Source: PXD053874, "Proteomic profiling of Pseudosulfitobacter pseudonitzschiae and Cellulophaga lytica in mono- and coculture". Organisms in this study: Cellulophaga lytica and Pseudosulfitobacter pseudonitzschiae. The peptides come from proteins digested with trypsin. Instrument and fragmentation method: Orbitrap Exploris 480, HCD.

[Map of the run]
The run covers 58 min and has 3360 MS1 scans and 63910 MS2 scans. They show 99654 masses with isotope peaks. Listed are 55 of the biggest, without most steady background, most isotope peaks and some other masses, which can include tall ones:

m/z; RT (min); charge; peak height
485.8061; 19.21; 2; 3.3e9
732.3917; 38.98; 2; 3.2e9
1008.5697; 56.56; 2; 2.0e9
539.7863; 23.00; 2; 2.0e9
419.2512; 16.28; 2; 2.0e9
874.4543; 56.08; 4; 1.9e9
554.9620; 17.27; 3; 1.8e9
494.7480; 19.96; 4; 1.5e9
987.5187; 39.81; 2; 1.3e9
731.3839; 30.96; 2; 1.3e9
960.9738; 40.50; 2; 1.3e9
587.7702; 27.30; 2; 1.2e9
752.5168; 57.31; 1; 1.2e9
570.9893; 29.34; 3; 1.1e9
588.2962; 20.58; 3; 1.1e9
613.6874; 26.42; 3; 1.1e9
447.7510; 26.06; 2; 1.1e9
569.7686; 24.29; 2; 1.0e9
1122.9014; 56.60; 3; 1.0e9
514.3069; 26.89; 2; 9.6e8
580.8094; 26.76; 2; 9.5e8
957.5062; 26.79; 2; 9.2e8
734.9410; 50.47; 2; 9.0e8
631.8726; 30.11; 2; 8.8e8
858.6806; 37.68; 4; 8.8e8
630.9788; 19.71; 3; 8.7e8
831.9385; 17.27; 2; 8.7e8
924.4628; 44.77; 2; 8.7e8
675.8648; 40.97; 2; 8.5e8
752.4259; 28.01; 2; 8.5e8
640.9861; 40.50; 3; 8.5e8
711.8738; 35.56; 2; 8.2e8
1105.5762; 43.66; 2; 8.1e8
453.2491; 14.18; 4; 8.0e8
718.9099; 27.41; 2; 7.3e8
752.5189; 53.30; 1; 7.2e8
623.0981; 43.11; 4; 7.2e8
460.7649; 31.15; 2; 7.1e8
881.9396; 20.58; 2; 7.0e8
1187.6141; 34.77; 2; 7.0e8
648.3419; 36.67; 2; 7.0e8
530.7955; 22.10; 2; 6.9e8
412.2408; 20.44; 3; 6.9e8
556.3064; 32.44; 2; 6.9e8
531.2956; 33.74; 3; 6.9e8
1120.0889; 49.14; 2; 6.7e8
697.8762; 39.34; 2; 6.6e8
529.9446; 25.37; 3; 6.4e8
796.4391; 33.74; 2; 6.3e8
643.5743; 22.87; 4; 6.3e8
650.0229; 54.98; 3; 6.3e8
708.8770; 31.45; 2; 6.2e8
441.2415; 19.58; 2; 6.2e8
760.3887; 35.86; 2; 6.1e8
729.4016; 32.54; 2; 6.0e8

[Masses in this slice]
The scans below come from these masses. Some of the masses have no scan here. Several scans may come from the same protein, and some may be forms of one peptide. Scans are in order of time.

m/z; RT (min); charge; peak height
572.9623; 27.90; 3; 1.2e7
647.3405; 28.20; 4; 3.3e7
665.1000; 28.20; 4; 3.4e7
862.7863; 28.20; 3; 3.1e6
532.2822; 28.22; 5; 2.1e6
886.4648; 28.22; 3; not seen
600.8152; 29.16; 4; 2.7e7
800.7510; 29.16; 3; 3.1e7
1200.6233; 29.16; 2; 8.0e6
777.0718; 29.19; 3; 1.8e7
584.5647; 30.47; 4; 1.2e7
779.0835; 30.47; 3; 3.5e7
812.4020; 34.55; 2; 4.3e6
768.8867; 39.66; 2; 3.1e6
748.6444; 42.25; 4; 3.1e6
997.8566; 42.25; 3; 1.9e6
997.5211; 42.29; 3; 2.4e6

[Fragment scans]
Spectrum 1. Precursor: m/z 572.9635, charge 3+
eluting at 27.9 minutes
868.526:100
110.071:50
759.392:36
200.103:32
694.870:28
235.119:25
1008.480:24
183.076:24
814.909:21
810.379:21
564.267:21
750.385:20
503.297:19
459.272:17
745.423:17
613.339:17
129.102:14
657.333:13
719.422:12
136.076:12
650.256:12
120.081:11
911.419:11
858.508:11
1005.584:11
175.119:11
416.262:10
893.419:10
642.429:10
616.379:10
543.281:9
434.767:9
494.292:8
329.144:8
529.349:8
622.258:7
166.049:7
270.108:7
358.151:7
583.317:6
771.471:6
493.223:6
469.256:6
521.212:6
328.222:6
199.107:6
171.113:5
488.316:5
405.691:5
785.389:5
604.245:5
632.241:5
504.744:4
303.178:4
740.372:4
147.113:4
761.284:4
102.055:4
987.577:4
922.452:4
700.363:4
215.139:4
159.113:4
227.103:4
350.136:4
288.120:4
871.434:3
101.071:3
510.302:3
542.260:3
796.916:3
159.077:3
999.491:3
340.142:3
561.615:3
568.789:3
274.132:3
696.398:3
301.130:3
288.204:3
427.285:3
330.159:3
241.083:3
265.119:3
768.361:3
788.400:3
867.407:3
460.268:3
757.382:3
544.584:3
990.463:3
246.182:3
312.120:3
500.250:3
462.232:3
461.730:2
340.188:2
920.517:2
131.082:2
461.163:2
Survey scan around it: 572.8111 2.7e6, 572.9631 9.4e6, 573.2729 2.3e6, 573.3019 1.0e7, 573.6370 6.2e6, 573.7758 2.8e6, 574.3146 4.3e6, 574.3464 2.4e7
Suggested sequence: AQEYGYHPEIILAGR
Assignment confidence: very strong, 99%
Other contenders: n/a
Matched peaks: 868.526 (y8); 110.071 (Imm-H); 759.392 (y13++); 200.103 (b2); 694.870 (y12++); 235.119 (HP internal); 183.076 (b2-NH3); 814.909 (y14-NH3++); 750.385 (y13-H2O++); 503.297 (y9++); 613.339 (y11++); 136.076 (Imm-Y); 1005.584 (y9); 175.119 (y1); 416.262 (y4); 642.429 (y6); 434.767 (y8++); 494.292 (y9-H2O++); 329.144 (b3); 529.349 (y5); 358.151 (GYH internal); 771.471 (y7); 521.212 (YGYH internal); 199.107 (PE-CO internal); 303.178 (y3); 102.055 (Imm-E); 987.577 (y9-H2O); 227.103 (PE internal); 350.136 (EYG internal); 101.071 (Imm-Q); 301.130 (YH internal); 312.120 (b3-NH3); 340.188 (PEI internal)
Probable co-eluting peptide: GASKGEGLGNQFLGNIR (3+), giving 288.204 (y2); 700.363 (b8); 719.422 (y6); 757.382 (b9); 999.491 (b11)

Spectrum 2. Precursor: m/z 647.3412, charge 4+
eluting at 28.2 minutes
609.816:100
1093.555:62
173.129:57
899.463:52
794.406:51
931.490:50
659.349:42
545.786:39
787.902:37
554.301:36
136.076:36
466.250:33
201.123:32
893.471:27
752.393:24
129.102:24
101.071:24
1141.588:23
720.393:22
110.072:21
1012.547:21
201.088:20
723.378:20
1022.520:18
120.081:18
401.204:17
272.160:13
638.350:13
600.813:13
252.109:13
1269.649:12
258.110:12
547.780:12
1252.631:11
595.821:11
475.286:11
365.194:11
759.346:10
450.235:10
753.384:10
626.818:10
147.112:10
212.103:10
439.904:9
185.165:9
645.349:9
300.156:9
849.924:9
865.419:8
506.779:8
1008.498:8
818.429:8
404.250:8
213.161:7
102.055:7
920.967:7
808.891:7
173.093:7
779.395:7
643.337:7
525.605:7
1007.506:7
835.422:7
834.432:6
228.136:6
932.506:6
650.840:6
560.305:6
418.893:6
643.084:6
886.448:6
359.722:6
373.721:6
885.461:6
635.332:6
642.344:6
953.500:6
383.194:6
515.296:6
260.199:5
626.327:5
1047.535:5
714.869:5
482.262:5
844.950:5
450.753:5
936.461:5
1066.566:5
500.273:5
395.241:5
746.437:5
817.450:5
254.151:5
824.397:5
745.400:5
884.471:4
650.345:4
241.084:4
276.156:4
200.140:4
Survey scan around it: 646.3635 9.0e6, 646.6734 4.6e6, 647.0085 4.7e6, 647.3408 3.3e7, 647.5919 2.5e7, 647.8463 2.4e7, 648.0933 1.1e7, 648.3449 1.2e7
Suggested sequence: HNIKPGVATGDQVQEIFNYAKEK
Assignment confidence: very strong, 99%
Other contenders: n/a
Matched peaks: 609.816 (b12++); 899.463 (y7); 659.349 (b13++); 545.786 (b11++); 787.902 (b15++); 136.076 (Imm-Y); 752.393 (y6); 129.102 (y1-H2O); 101.071 (Imm-Q); 1141.588 (y9); 110.072 (Imm-H); 1012.547 (y8); 723.378 (b14++); 120.081 (Imm-F); 272.160 (VAT internal); 638.350 (y5); 600.813 (b12-H2O++); 252.109 (b2); 1269.649 (y10); 258.110 (QE internal); 1252.631 (y10-NH3); 475.286 (y4); 365.194 (b3); 450.235 (y7++); 626.818 (y10-NH3++); 147.112 (y1); 439.904 (b13+++); 506.779 (y8++); 404.250 (y3); 102.055 (Imm-E); 920.967 (y16++); 173.093 (AT internal); 779.395 (b15-NH3++); 643.337 (parent-NH3++++ iso1); 525.605 (b15+++); 228.136 (NI internal); 650.840 (b13-NH3++); 643.084 (parent-NH3++++); 373.721 (b7++); 635.332 (y10++); 626.327 (y10-H2O++); 1047.535 (y19++); 714.869 (b14-NH3++); 450.753 (b9-H2O++); 746.437 (b7); 254.151 (PGV internal); 276.156 (y2); 200.140 (AK internal)

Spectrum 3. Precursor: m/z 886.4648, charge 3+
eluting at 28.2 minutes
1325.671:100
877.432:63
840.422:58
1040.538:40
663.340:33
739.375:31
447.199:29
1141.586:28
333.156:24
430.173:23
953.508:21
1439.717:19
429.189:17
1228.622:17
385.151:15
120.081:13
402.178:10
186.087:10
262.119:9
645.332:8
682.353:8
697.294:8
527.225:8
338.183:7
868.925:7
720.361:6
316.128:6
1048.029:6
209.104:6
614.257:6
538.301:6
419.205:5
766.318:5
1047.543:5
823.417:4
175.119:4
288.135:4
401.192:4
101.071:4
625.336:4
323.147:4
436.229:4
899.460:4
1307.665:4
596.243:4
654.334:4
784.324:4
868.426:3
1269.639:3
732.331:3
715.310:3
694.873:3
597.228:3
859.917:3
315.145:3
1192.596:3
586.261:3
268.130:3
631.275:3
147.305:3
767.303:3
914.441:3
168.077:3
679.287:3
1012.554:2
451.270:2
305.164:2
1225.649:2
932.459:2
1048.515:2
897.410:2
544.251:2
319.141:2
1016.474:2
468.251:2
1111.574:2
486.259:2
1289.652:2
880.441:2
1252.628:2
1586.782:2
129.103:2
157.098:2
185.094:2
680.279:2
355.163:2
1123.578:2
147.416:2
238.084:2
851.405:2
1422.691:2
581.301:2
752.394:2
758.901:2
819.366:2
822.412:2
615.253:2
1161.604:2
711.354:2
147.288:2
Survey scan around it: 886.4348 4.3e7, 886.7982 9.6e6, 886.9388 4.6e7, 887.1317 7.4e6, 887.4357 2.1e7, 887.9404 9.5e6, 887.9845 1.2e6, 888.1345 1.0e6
Relative to scan 2, this peptide measures about 71.04 Da heavier. Shared peaks include scan 2's y6, y7, y8, y9, y10 and y19++. Moved by the same mass, divided by the ion's charge: scan 2's b2 to 323.147 (b3 here), b3 to 436.229 (b4 here), b11++ to 581.301 (b12++ here), b12++ to 645.332 (b13++ here), b13++ to 694.873 (b14++ here).
Suggested sequence: AHNIKPGVATGDQVQEIFNYAKEK
Assignment confidence: strong, 90%
Other contenders: n/a
Matched peaks: 1141.586 (y9); 953.508 (b18++); 120.081 (Imm-F); 645.332 (b13++); 209.104 (b2); 419.205 (b4-NH3); 1047.543 (y19++); 823.417 (b16++); 101.071 (Imm-Q); 323.147 (b3); 436.229 (b4); 899.460 (y7); 1269.639 (y10); 694.873 (b14++); 1012.554 (y8); 1111.574 (y20++); 1289.652 (b13); 880.441 (parent-H2O+++); 1252.628 (y10-NH3); 129.103 (y1-H2O); 1123.578 (y9-H2O); 581.301 (b12++); 752.394 (y6); 758.901 (b15++); 1161.604 (b12)
Probable co-eluting peptide: QGFNPSTSITGGSSIYR (2+), giving 175.119 (y1); 186.087 (b2); 333.156 (b3); 338.183 (y2); 447.199 (b4); 538.301 (y4); 544.251 (b5); 682.353 (y6); 732.331 (b7); 739.375 (y7); 819.366 (b8); 840.422 (y8); 1040.538 (y10); 1228.622 (y12); 1325.671 (y13); 1439.717 (y14); 1586.782 (y15)

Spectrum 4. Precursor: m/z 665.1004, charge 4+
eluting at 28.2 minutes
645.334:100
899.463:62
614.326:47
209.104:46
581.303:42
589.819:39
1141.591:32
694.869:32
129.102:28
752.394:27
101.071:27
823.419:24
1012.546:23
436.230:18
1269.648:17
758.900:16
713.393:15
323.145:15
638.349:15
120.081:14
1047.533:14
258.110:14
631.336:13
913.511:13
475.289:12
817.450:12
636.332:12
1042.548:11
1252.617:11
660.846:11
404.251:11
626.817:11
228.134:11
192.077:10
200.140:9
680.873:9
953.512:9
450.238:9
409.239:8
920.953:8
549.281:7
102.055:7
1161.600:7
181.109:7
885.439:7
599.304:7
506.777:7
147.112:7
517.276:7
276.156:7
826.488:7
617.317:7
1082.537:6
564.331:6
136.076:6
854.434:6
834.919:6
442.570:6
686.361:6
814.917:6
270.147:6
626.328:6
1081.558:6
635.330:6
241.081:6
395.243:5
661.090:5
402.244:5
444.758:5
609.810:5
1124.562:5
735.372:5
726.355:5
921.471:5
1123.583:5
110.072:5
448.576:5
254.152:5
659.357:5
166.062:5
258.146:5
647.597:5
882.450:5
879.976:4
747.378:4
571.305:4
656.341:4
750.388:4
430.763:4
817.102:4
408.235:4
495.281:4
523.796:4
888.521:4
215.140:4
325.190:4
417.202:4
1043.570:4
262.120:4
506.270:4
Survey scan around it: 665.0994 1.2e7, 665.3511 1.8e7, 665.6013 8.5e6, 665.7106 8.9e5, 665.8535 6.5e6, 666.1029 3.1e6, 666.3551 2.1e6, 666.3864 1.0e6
Same neutral mass as scan 3, in a different charge state and at about the same time. Shared peaks include that scan's b16++, b18++, y6, y7, y8, y9, y10 and y19++.
Suggested sequence: AHNIKPGVATGDQVQEIFNYAKEK
Assignment confidence: very strong, 99%
Other contenders: n/a
Matched peaks: 645.334 (b13++); 899.463 (y7); 209.104 (b2); 581.303 (b12++); 1141.591 (y9); 694.869 (b14++); 129.102 (y1-H2O); 752.394 (y6); 101.071 (Imm-Q); 823.419 (b16++); 1012.546 (y8); 436.230 (b4); 1269.648 (y10); 758.900 (b15++); 323.145 (b3); 638.349 (y5); 120.081 (Imm-F); 1047.533 (y19++); 258.110 (QE internal); 475.289 (y4); 636.332 (b13-H2O++); 1252.617 (y10-NH3); 660.846 (parent-NH3++++); 404.251 (y3); 626.817 (y10-NH3++); 228.134 (NI internal); 200.140 (AK internal); 953.512 (b18++); 450.238 (y7++); 409.239 (b8++); 920.953 (y16++); 549.281 (b16+++); 102.055 (Imm-E); 1161.600 (b12); 181.109 (a2); 885.439 (y15++); 506.777 (y8++); 147.112 (y1); 276.156 (y2); 564.331 (b5); 136.076 (Imm-Y); 834.919 (y14++); 686.361 (b14-NH3++); 814.917 (b16-NH3++); 626.328 (y10-H2O++); 635.330 (y10++); 661.090 (parent-NH3++++ iso1); 444.758 (b9++); 1124.562 (y9-NH3); 735.372 (y6-NH3); 1123.583 (y9-H2O); 110.072 (Imm-H); 254.152 (PGV internal); 258.146 (y2-H2O); 882.450 (y7-NH3); 879.976 (b17++); 571.305 (y9++); 750.388 (b15-NH3++); 817.102 (y22+++); 408.235 (a4); 495.281 (b10++); 523.796 (b11++); 888.521 (b9); 325.190 (PGVA internal); 262.120 (FN internal); 506.270 (b15+++)

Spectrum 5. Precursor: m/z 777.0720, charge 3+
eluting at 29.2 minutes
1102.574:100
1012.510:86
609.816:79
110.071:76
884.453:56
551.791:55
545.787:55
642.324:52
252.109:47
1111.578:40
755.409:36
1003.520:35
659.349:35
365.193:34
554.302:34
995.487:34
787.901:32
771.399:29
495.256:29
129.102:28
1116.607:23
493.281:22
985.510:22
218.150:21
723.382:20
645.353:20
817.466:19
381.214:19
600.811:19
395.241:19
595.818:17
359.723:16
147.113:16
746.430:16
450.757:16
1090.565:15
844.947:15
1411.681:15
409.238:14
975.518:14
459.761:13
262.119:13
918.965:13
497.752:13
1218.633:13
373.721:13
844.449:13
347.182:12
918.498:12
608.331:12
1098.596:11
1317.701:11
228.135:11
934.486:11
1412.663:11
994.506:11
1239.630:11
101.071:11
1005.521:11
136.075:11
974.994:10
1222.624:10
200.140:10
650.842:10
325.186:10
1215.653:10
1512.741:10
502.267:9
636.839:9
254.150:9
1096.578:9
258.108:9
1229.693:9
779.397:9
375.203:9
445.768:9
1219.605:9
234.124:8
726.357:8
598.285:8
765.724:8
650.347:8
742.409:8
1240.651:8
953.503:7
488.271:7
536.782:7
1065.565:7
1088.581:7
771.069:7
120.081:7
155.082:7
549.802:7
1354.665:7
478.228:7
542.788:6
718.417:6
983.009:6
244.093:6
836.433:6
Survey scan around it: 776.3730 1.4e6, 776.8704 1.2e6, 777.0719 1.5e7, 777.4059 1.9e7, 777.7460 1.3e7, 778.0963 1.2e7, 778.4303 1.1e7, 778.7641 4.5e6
Compared with scan 2, the neutral mass is about 257.14 Da lighter. Recurring here: scan 2's b7, b7++, b11++, b12++, b13++, b14++, b15++ and y1. Shifted by that mass: that scan's y4 to 218.150 (y2 here), y5 to 381.214 (y3 here), y6 to 495.256 (y4 here), y7 to 642.324 (y5 here), y8 to 755.409 (y6 here).
Suggested sequence: HNIKPGVATGDQVQEIFNYAK
Assignment confidence: very strong, 99%
Other contenders: n/a
Matched peaks: 1012.510 (y8); 609.816 (b12++); 110.071 (Imm-H); 884.453 (y7); 545.787 (b11++); 642.324 (y5); 252.109 (b2); 1111.578 (y9); 755.409 (y6); 659.349 (b13++); 365.193 (b3); 995.487 (y8-NH3); 787.901 (b15++); 771.399 (parent-NH3+++); 495.256 (y4); 129.102 (y1-H2O); 218.150 (y2); 723.382 (b14++); 817.466 (b8); 381.214 (y3); 600.811 (b12-H2O++); 147.113 (y1); 746.430 (b7); 450.757 (b9-H2O++); 1090.565 (b11); 844.947 (b16++ iso1); 1411.681 (y12); 409.238 (b8++); 459.761 (b9++); 262.119 (FN internal); 918.965 (y17++); 497.752 (y8-H2O++); 1218.633 (b12); 373.721 (b7++); 844.449 (b16++); 347.182 (b3-H2O); 1317.701 (b13); 228.135 (NI internal); 994.506 (y8-H2O); 1239.630 (y10); 101.071 (Imm-Q); 136.075 (Imm-Y); 974.994 (b18++); 1222.624 (y10-NH3); 200.140 (y2-H2O); 650.842 (b13-NH3++); 325.186 (PGVA internal); 1512.741 (y13); 254.150 (PGV internal); 1096.578 (y20++); 258.108 (QE internal); 375.203 (IFN internal); 234.124 (FN-CO internal); 650.347 (b13-H2O++); 488.271 (b10++); 536.782 (b11-H2O++); 771.069 (parent-H2O+++); 120.081 (Imm-F); 155.082 (PG internal); 1354.665 (y11); 478.228 (y4-NH3); 983.009 (y18++); 244.093 (DQ internal)

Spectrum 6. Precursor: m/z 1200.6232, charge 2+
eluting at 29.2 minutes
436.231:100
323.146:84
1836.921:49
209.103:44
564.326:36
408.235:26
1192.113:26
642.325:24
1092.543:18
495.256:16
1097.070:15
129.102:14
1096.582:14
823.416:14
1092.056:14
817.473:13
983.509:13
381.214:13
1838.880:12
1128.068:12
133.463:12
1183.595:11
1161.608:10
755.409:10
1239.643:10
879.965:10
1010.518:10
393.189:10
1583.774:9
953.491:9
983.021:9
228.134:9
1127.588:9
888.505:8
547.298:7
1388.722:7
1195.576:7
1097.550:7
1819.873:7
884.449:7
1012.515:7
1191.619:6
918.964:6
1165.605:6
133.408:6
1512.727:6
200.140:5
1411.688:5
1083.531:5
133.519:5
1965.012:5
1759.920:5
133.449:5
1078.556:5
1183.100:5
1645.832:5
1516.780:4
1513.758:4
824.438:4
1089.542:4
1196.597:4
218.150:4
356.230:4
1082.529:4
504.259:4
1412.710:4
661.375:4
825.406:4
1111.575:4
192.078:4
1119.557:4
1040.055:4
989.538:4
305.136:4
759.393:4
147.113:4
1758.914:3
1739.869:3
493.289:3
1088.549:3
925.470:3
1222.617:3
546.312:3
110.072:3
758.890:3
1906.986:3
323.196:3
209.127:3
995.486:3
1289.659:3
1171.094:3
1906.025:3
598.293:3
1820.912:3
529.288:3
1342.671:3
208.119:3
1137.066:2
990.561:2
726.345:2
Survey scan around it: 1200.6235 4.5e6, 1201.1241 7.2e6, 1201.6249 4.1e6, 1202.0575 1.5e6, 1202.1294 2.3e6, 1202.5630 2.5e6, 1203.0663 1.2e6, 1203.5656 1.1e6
Relative to scan 5, this peptide measures about 71.04 Da heavier. Recurring here: that scan's y8, y9, y10, y12, y13, y17++, y18++ and y20++. Shifted by that mass: that scan's b2 to 323.146 (b3 here), b3 to 436.231 (b4 here), b7 to 817.473 (b8 here), b8 to 888.505 (b9 here), b11 to 1161.608 (b12 here).
Suggested sequence: AHNIKPGVATGDQVQEIFNYAK
Assignment confidence: very strong, 99%
Other contenders: n/a
Matched peaks: 436.231 (b4); 323.146 (b3); 1836.921 (y17); 209.103 (b2); 564.326 (b5); 408.235 (a4); 1192.113 (parent-NH3++); 642.325 (y5); 495.256 (y4); 129.102 (y1-H2O); 1096.582 (y20++); 823.416 (b16++); 1092.056 (b20++); 817.473 (b8); 381.214 (y3); 1161.608 (b12); 755.409 (y6); 1239.643 (y10); 879.965 (b17++); 1010.518 (b19++); 1583.774 (y14); 953.491 (b18++); 983.021 (y18++); 228.134 (NI internal); 1127.588 (b21++); 888.505 (b9); 547.298 (b5-NH3); 1388.722 (b14); 1819.873 (y17-NH3); 884.449 (y7); 1012.515 (y8); 1191.619 (parent-H2O++); 918.964 (y17++); 1512.727 (y13); 200.140 (y2-H2O); 1411.688 (y12); 1083.531 (b20-NH3++); 1965.012 (y18); 1759.920 (b17 iso1); 1645.832 (b16); 1516.780 (b15); 218.150 (y2); 356.230 (NIK internal); 661.375 (b6); 1111.575 (y9); 989.538 (b10); 305.136 (b3-H2O); 759.393 (b15++ iso1); 147.113 (y1); 1758.914 (b17); 1739.869 (y16); 493.289 (HNIK internal); 1222.617 (y10-NH3); 546.312 (b5-H2O); 110.072 (Imm-H); 758.890 (b15++); 995.486 (y8-NH3); 1289.659 (b13)

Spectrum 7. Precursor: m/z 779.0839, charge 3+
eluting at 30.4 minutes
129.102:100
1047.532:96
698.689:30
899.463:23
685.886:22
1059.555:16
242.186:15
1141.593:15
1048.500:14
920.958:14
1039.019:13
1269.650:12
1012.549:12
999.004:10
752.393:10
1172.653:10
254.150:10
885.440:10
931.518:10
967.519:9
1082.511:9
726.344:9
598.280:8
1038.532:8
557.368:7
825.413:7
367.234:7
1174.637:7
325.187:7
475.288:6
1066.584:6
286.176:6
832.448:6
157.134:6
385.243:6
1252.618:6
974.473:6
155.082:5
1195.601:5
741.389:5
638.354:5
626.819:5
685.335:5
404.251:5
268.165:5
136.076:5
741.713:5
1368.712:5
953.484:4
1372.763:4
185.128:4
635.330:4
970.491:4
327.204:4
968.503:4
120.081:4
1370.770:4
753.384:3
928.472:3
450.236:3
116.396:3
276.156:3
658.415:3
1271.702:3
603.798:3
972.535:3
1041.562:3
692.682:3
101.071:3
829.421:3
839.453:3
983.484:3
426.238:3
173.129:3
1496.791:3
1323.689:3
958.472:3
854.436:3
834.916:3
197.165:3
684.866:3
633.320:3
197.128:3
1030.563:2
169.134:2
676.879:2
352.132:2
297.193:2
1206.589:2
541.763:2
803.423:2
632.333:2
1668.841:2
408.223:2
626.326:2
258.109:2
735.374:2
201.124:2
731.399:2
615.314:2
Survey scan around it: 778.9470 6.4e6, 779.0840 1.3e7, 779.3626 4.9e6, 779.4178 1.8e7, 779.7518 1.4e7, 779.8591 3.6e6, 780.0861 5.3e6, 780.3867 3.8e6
Relative to scan 2, the neutral mass is about 251.11 Da lighter. Recurring here: scan 2's y7, y7++, y8, y9, y10, y10++, y16++ and y19++.
Suggested sequence: IKPGVATGDQVQEIFNYAKEK
Assignment confidence: very strong, 99%
Other contenders: n/a
Matched peaks: 129.102 (y1-H2O); 1047.532 (y19++); 698.689 (y19+++); 899.463 (y7); 242.186 (b2); 1141.593 (y9); 920.958 (y16++); 1039.019 (y19-NH3++); 1269.650 (y10); 1012.549 (y8); 999.004 (y18++); 752.393 (y6); 254.150 (PGV internal); 885.440 (y15++); 967.519 (b10); 1038.532 (y19-H2O++); 325.187 (PGVA internal); 475.288 (y4); 1066.584 (b11); 1252.618 (y10-NH3); 155.082 (PG internal); 741.389 (y20+++); 638.354 (y5); 626.819 (y10-NH3++); 404.251 (y3); 136.076 (Imm-Y); 1368.712 (y11); 635.330 (y10++); 970.491 (y17++); 120.081 (Imm-F); 450.236 (y7++); 276.156 (y2); 101.071 (Imm-Q); 839.453 (b9); 426.238 (PGVAT internal); 1496.791 (y12); 1323.689 (b13); 834.916 (y14++); 684.866 (y11++); 1668.841 (y14); 626.326 (y10-H2O++); 258.109 (QE internal); 735.374 (y6-NH3)

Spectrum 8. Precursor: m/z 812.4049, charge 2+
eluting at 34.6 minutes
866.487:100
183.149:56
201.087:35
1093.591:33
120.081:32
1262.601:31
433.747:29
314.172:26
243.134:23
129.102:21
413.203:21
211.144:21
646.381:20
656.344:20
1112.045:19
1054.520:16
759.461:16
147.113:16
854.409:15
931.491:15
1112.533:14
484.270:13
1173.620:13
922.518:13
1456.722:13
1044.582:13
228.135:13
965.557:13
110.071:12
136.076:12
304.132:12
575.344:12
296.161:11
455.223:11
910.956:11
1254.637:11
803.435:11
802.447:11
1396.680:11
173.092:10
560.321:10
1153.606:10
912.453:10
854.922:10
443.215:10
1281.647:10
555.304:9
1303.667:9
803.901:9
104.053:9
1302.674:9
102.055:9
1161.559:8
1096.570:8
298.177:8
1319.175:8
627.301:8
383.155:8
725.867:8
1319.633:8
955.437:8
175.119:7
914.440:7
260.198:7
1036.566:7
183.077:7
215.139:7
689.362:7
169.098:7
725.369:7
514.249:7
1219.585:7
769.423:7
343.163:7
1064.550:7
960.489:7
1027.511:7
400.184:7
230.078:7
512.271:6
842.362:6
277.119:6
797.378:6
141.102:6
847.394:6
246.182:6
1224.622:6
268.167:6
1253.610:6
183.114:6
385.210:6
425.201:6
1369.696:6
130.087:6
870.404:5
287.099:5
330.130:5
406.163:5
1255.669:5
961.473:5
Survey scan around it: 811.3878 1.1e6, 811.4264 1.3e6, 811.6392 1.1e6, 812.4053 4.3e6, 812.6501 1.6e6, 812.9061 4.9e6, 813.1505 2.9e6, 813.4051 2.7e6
Suggested sequence: LNDGMGNYIASEIVK
Assignment confidence: very strong, 99%
Other contenders: n/a
Matched peaks: 1093.591 (y10); 129.102 (y1-H2O); 646.381 (y6); 759.461 (y7); 147.113 (y1); 922.518 (y8); 228.135 (b2); 136.076 (Imm-Y); 575.344 (y5); 1396.680 (y13); 1281.647 (y12); 803.901 (parent-NH3++); 104.053 (Imm-M); 102.055 (Imm-E); 383.155 (b4-NH3); 1036.566 (y9); 343.163 (b3); 400.184 (b4); 246.182 (y2); 1224.622 (y11); 130.087 (y1-NH3)

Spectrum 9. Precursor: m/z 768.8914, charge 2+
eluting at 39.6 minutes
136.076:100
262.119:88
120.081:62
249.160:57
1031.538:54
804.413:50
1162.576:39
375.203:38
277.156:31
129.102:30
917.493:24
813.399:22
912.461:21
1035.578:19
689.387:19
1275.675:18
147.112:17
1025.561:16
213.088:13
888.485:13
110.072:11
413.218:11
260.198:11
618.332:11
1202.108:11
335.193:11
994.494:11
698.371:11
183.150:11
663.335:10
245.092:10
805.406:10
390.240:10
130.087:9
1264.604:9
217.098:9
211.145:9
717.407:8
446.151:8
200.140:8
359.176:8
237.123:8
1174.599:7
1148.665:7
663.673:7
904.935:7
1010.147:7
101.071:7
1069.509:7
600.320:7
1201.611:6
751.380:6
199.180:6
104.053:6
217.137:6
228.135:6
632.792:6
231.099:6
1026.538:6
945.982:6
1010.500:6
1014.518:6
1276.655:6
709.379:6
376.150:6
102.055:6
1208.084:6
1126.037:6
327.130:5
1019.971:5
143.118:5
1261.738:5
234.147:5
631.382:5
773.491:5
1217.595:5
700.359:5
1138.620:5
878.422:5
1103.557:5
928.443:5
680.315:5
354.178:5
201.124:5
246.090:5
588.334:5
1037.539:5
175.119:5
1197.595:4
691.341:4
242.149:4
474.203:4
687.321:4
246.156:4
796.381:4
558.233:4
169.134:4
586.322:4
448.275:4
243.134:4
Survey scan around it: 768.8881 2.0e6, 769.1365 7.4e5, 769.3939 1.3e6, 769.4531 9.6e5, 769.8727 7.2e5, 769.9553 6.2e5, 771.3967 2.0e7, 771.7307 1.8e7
Suggested sequence: FNLMNIDTNDVLK
Assignment confidence: very strong, 99%
Other contenders: n/a
Matched peaks: 262.119 (b2); 120.081 (Imm-F); 1031.538 (y9); 804.413 (y7); 1162.576 (y10); 375.203 (b3); 129.102 (y1-H2O); 917.493 (y8); 689.387 (y6); 1275.675 (y11); 147.112 (y1); 260.198 (y2); 245.092 (b2-NH3); 130.087 (y1-NH3); 446.151 (DTND internal); 359.176 (NLM internal); 104.053 (Imm-M); 1014.518 (y9-NH3); 588.334 (y5); 474.203 (MNID internal)

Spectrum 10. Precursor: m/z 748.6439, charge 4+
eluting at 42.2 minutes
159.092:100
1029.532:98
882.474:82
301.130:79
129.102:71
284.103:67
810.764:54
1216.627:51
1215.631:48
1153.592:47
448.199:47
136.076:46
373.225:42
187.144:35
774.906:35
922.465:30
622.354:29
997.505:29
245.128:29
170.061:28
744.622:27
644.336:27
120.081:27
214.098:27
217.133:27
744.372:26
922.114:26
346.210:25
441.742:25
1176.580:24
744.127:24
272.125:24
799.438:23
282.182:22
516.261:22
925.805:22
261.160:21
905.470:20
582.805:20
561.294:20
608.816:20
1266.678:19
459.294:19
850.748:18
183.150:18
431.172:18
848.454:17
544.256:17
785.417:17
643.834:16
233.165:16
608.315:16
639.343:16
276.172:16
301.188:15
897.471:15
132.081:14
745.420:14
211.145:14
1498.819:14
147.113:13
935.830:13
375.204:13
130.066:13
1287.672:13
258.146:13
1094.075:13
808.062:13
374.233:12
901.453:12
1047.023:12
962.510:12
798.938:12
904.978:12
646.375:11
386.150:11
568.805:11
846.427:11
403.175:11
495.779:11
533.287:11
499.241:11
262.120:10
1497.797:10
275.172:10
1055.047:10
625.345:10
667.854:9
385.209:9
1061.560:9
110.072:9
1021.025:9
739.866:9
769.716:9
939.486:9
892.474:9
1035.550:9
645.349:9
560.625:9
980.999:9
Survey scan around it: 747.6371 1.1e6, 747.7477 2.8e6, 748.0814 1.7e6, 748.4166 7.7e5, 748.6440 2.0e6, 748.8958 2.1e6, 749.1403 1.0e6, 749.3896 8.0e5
Suggested sequence: WNFLPFKPGLVGGHC[+71.0371]IGVDPYYLAQK picked at isotope +1
Assignment confidence: strong, 90%
Other contenders: n/a
Matched peaks: 159.092 (Imm-W); 1029.532 (y19++); 882.474 (y7); 301.130 (b2); 129.102 (y1-H2O); 284.103 (b2-NH3); 810.764 (y22+++); 1215.631 (y22++); 1153.592 (y10); 448.199 (b3); 136.076 (Imm-Y); 373.225 (PFK internal); 622.354 (y5); 997.505 (y8); 245.128 (PF internal); 744.622 (parent-NH3++++ iso2); 120.081 (Imm-F); 217.133 (PF-CO internal); 744.372 (parent-NH3++++ iso1); 346.210 (y3); 441.742 (y7++); 1176.580 (b21-NH3++); 744.127 (parent-NH3++++); 272.125 (GVD internal); 261.160 (FL internal); 1266.678 (y11); 459.294 (y4); 183.150 (LP-CO internal); 431.172 (b3-NH3); 848.454 (y23+++); 544.256 (b4-NH3); 785.417 (y6); 233.165 (FL-CO internal); 276.172 (FK internal); 897.471 (y24+++); 211.145 (LP internal); 147.113 (y1); 375.204 (NFL internal); 258.146 (y2-NH3); 262.120 (NF internal); 275.172 (y2); 1055.047 (b19++); 385.209 (IGVD internal); 110.072 (Imm-H); 1021.025 (y19-NH3++); 939.486 (b17-NH3++); 980.999 (y18++)

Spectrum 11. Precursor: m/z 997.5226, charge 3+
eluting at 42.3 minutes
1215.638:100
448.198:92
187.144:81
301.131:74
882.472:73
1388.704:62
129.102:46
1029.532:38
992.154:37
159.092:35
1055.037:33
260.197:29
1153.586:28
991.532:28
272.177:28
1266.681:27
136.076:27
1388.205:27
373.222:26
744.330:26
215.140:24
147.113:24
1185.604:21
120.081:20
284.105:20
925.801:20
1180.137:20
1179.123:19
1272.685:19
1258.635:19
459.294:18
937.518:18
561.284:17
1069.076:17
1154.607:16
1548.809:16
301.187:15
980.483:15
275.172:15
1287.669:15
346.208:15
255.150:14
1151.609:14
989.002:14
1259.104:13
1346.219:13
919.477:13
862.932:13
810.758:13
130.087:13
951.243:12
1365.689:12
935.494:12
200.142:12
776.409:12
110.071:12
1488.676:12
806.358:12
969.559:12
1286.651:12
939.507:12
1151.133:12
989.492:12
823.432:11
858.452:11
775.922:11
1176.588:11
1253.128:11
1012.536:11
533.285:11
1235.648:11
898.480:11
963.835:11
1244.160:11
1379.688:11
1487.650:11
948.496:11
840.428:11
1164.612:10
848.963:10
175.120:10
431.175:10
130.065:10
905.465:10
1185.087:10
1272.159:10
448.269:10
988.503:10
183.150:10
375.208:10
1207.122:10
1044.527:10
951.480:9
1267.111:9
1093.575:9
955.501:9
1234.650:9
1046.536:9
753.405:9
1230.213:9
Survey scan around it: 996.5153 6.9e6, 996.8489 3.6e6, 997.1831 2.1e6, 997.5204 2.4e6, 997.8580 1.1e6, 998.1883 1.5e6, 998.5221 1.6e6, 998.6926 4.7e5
Suggested sequence: WNFLPFKPGLVGGHC[+71.0371]IGVDPYYLAQK
Assignment confidence: strong, 90%
Other contenders: n/a
Matched peaks: 1215.638 (y22++); 448.198 (b3); 301.131 (b2); 882.472 (y7); 129.102 (y1-H2O); 1029.532 (y19++); 159.092 (Imm-W); 1055.037 (b19++); 1153.586 (y10); 991.532 (parent-H2O+++); 1266.681 (y11); 136.076 (Imm-Y); 373.222 (PFK internal); 147.113 (y1); 120.081 (Imm-F); 284.105 (b2-NH3); 459.294 (y4); 561.284 (b4); 980.483 (y8-NH3); 275.172 (y2); 346.208 (y3); 989.002 (b18-NH3++); 919.477 (b16++); 862.932 (b15++); 130.087 (y1-NH3); 935.494 (y25+++); 110.071 (Imm-H); 775.922 (b14++); 1176.588 (b21-NH3++); 1012.536 (b8-H2O); 533.285 (a4); 431.175 (b3-NH3); 1185.087 (b21++); 1272.159 (y23++); 988.503 (b18-H2O++); 1207.122 (y22-NH3++); 1093.575 (y20++); 1046.536 (b19-NH3++)

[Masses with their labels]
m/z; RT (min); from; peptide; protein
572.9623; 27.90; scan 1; AQEYGYHPEIILAGR; Nucleotide sugar dehydrogenase (F0R9W0)
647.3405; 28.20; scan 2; HNIKPGVATGDQVQEIFNYAKEK; Fructose-bisphosphate aldolase (F0RB83)
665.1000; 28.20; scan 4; AHNIKPGVATGDQVQEIFNYAKEK; Fructose-bisphosphate aldolase (F0RB83)
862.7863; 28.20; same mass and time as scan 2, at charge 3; HNIKPGVATGDQVQEIFNYAKEK; Fructose-bisphosphate aldolase (F0RB83)
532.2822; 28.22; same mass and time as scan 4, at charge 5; AHNIKPGVATGDQVQEIFNYAKEK; Fructose-bisphosphate aldolase (F0RB83)
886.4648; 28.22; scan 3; AHNIKPGVATGDQVQEIFNYAKEK; Fructose-bisphosphate aldolase (F0RB83)
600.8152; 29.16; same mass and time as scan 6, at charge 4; AHNIKPGVATGDQVQEIFNYAK; Fructose-bisphosphate aldolase (F0RB83)
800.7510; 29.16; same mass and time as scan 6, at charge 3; AHNIKPGVATGDQVQEIFNYAK; Fructose-bisphosphate aldolase (F0RB83)
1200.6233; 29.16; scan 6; AHNIKPGVATGDQVQEIFNYAK; Fructose-bisphosphate aldolase (F0RB83)
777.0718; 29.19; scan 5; HNIKPGVATGDQVQEIFNYAK; Fructose-bisphosphate aldolase (F0RB83)
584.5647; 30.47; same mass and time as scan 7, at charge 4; IKPGVATGDQVQEIFNYAKEK; Fructose-bisphosphate aldolase (F0RB83)
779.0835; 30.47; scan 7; IKPGVATGDQVQEIFNYAKEK; Fructose-bisphosphate aldolase (F0RB83)
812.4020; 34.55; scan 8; LNDGMGNYIASEIVK; Nucleotide sugar dehydrogenase (F0R9W0)
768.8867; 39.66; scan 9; FNLMNIDTNDVLK; Nucleotide sugar dehydrogenase (F0R9W0)
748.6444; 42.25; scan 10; WNFLPFKPGLVGGHC[+71.0371]IGVDPYYLAQK picked at isotope +1; Nucleotide sugar dehydrogenase (F0R9W0)
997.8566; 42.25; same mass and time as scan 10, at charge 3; WNFLPFKPGLVGGHC[+71.0371]IGVDPYYLAQK picked at isotope +1; Nucleotide sugar dehydrogenase (F0R9W0)
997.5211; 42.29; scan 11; WNFLPFKPGLVGGHC[+71.0371]IGVDPYYLAQK; Nucleotide sugar dehydrogenase (F0R9W0)

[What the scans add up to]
- Scans 1, 8, 9, 10 and 11: 4 peptides of Nucleotide sugar dehydrogenase (Celly_2638, F0R9W0). These scans cover residues 232-244, 250-290 and 292-306 of its 424 residues.
- Scans 2, 3, 4, 5, 6 and 7: 5 peptides of Fructose-bisphosphate aldolase (Celly_0650, F0RB83). These scans cover residues 2-25 of its 355 residues.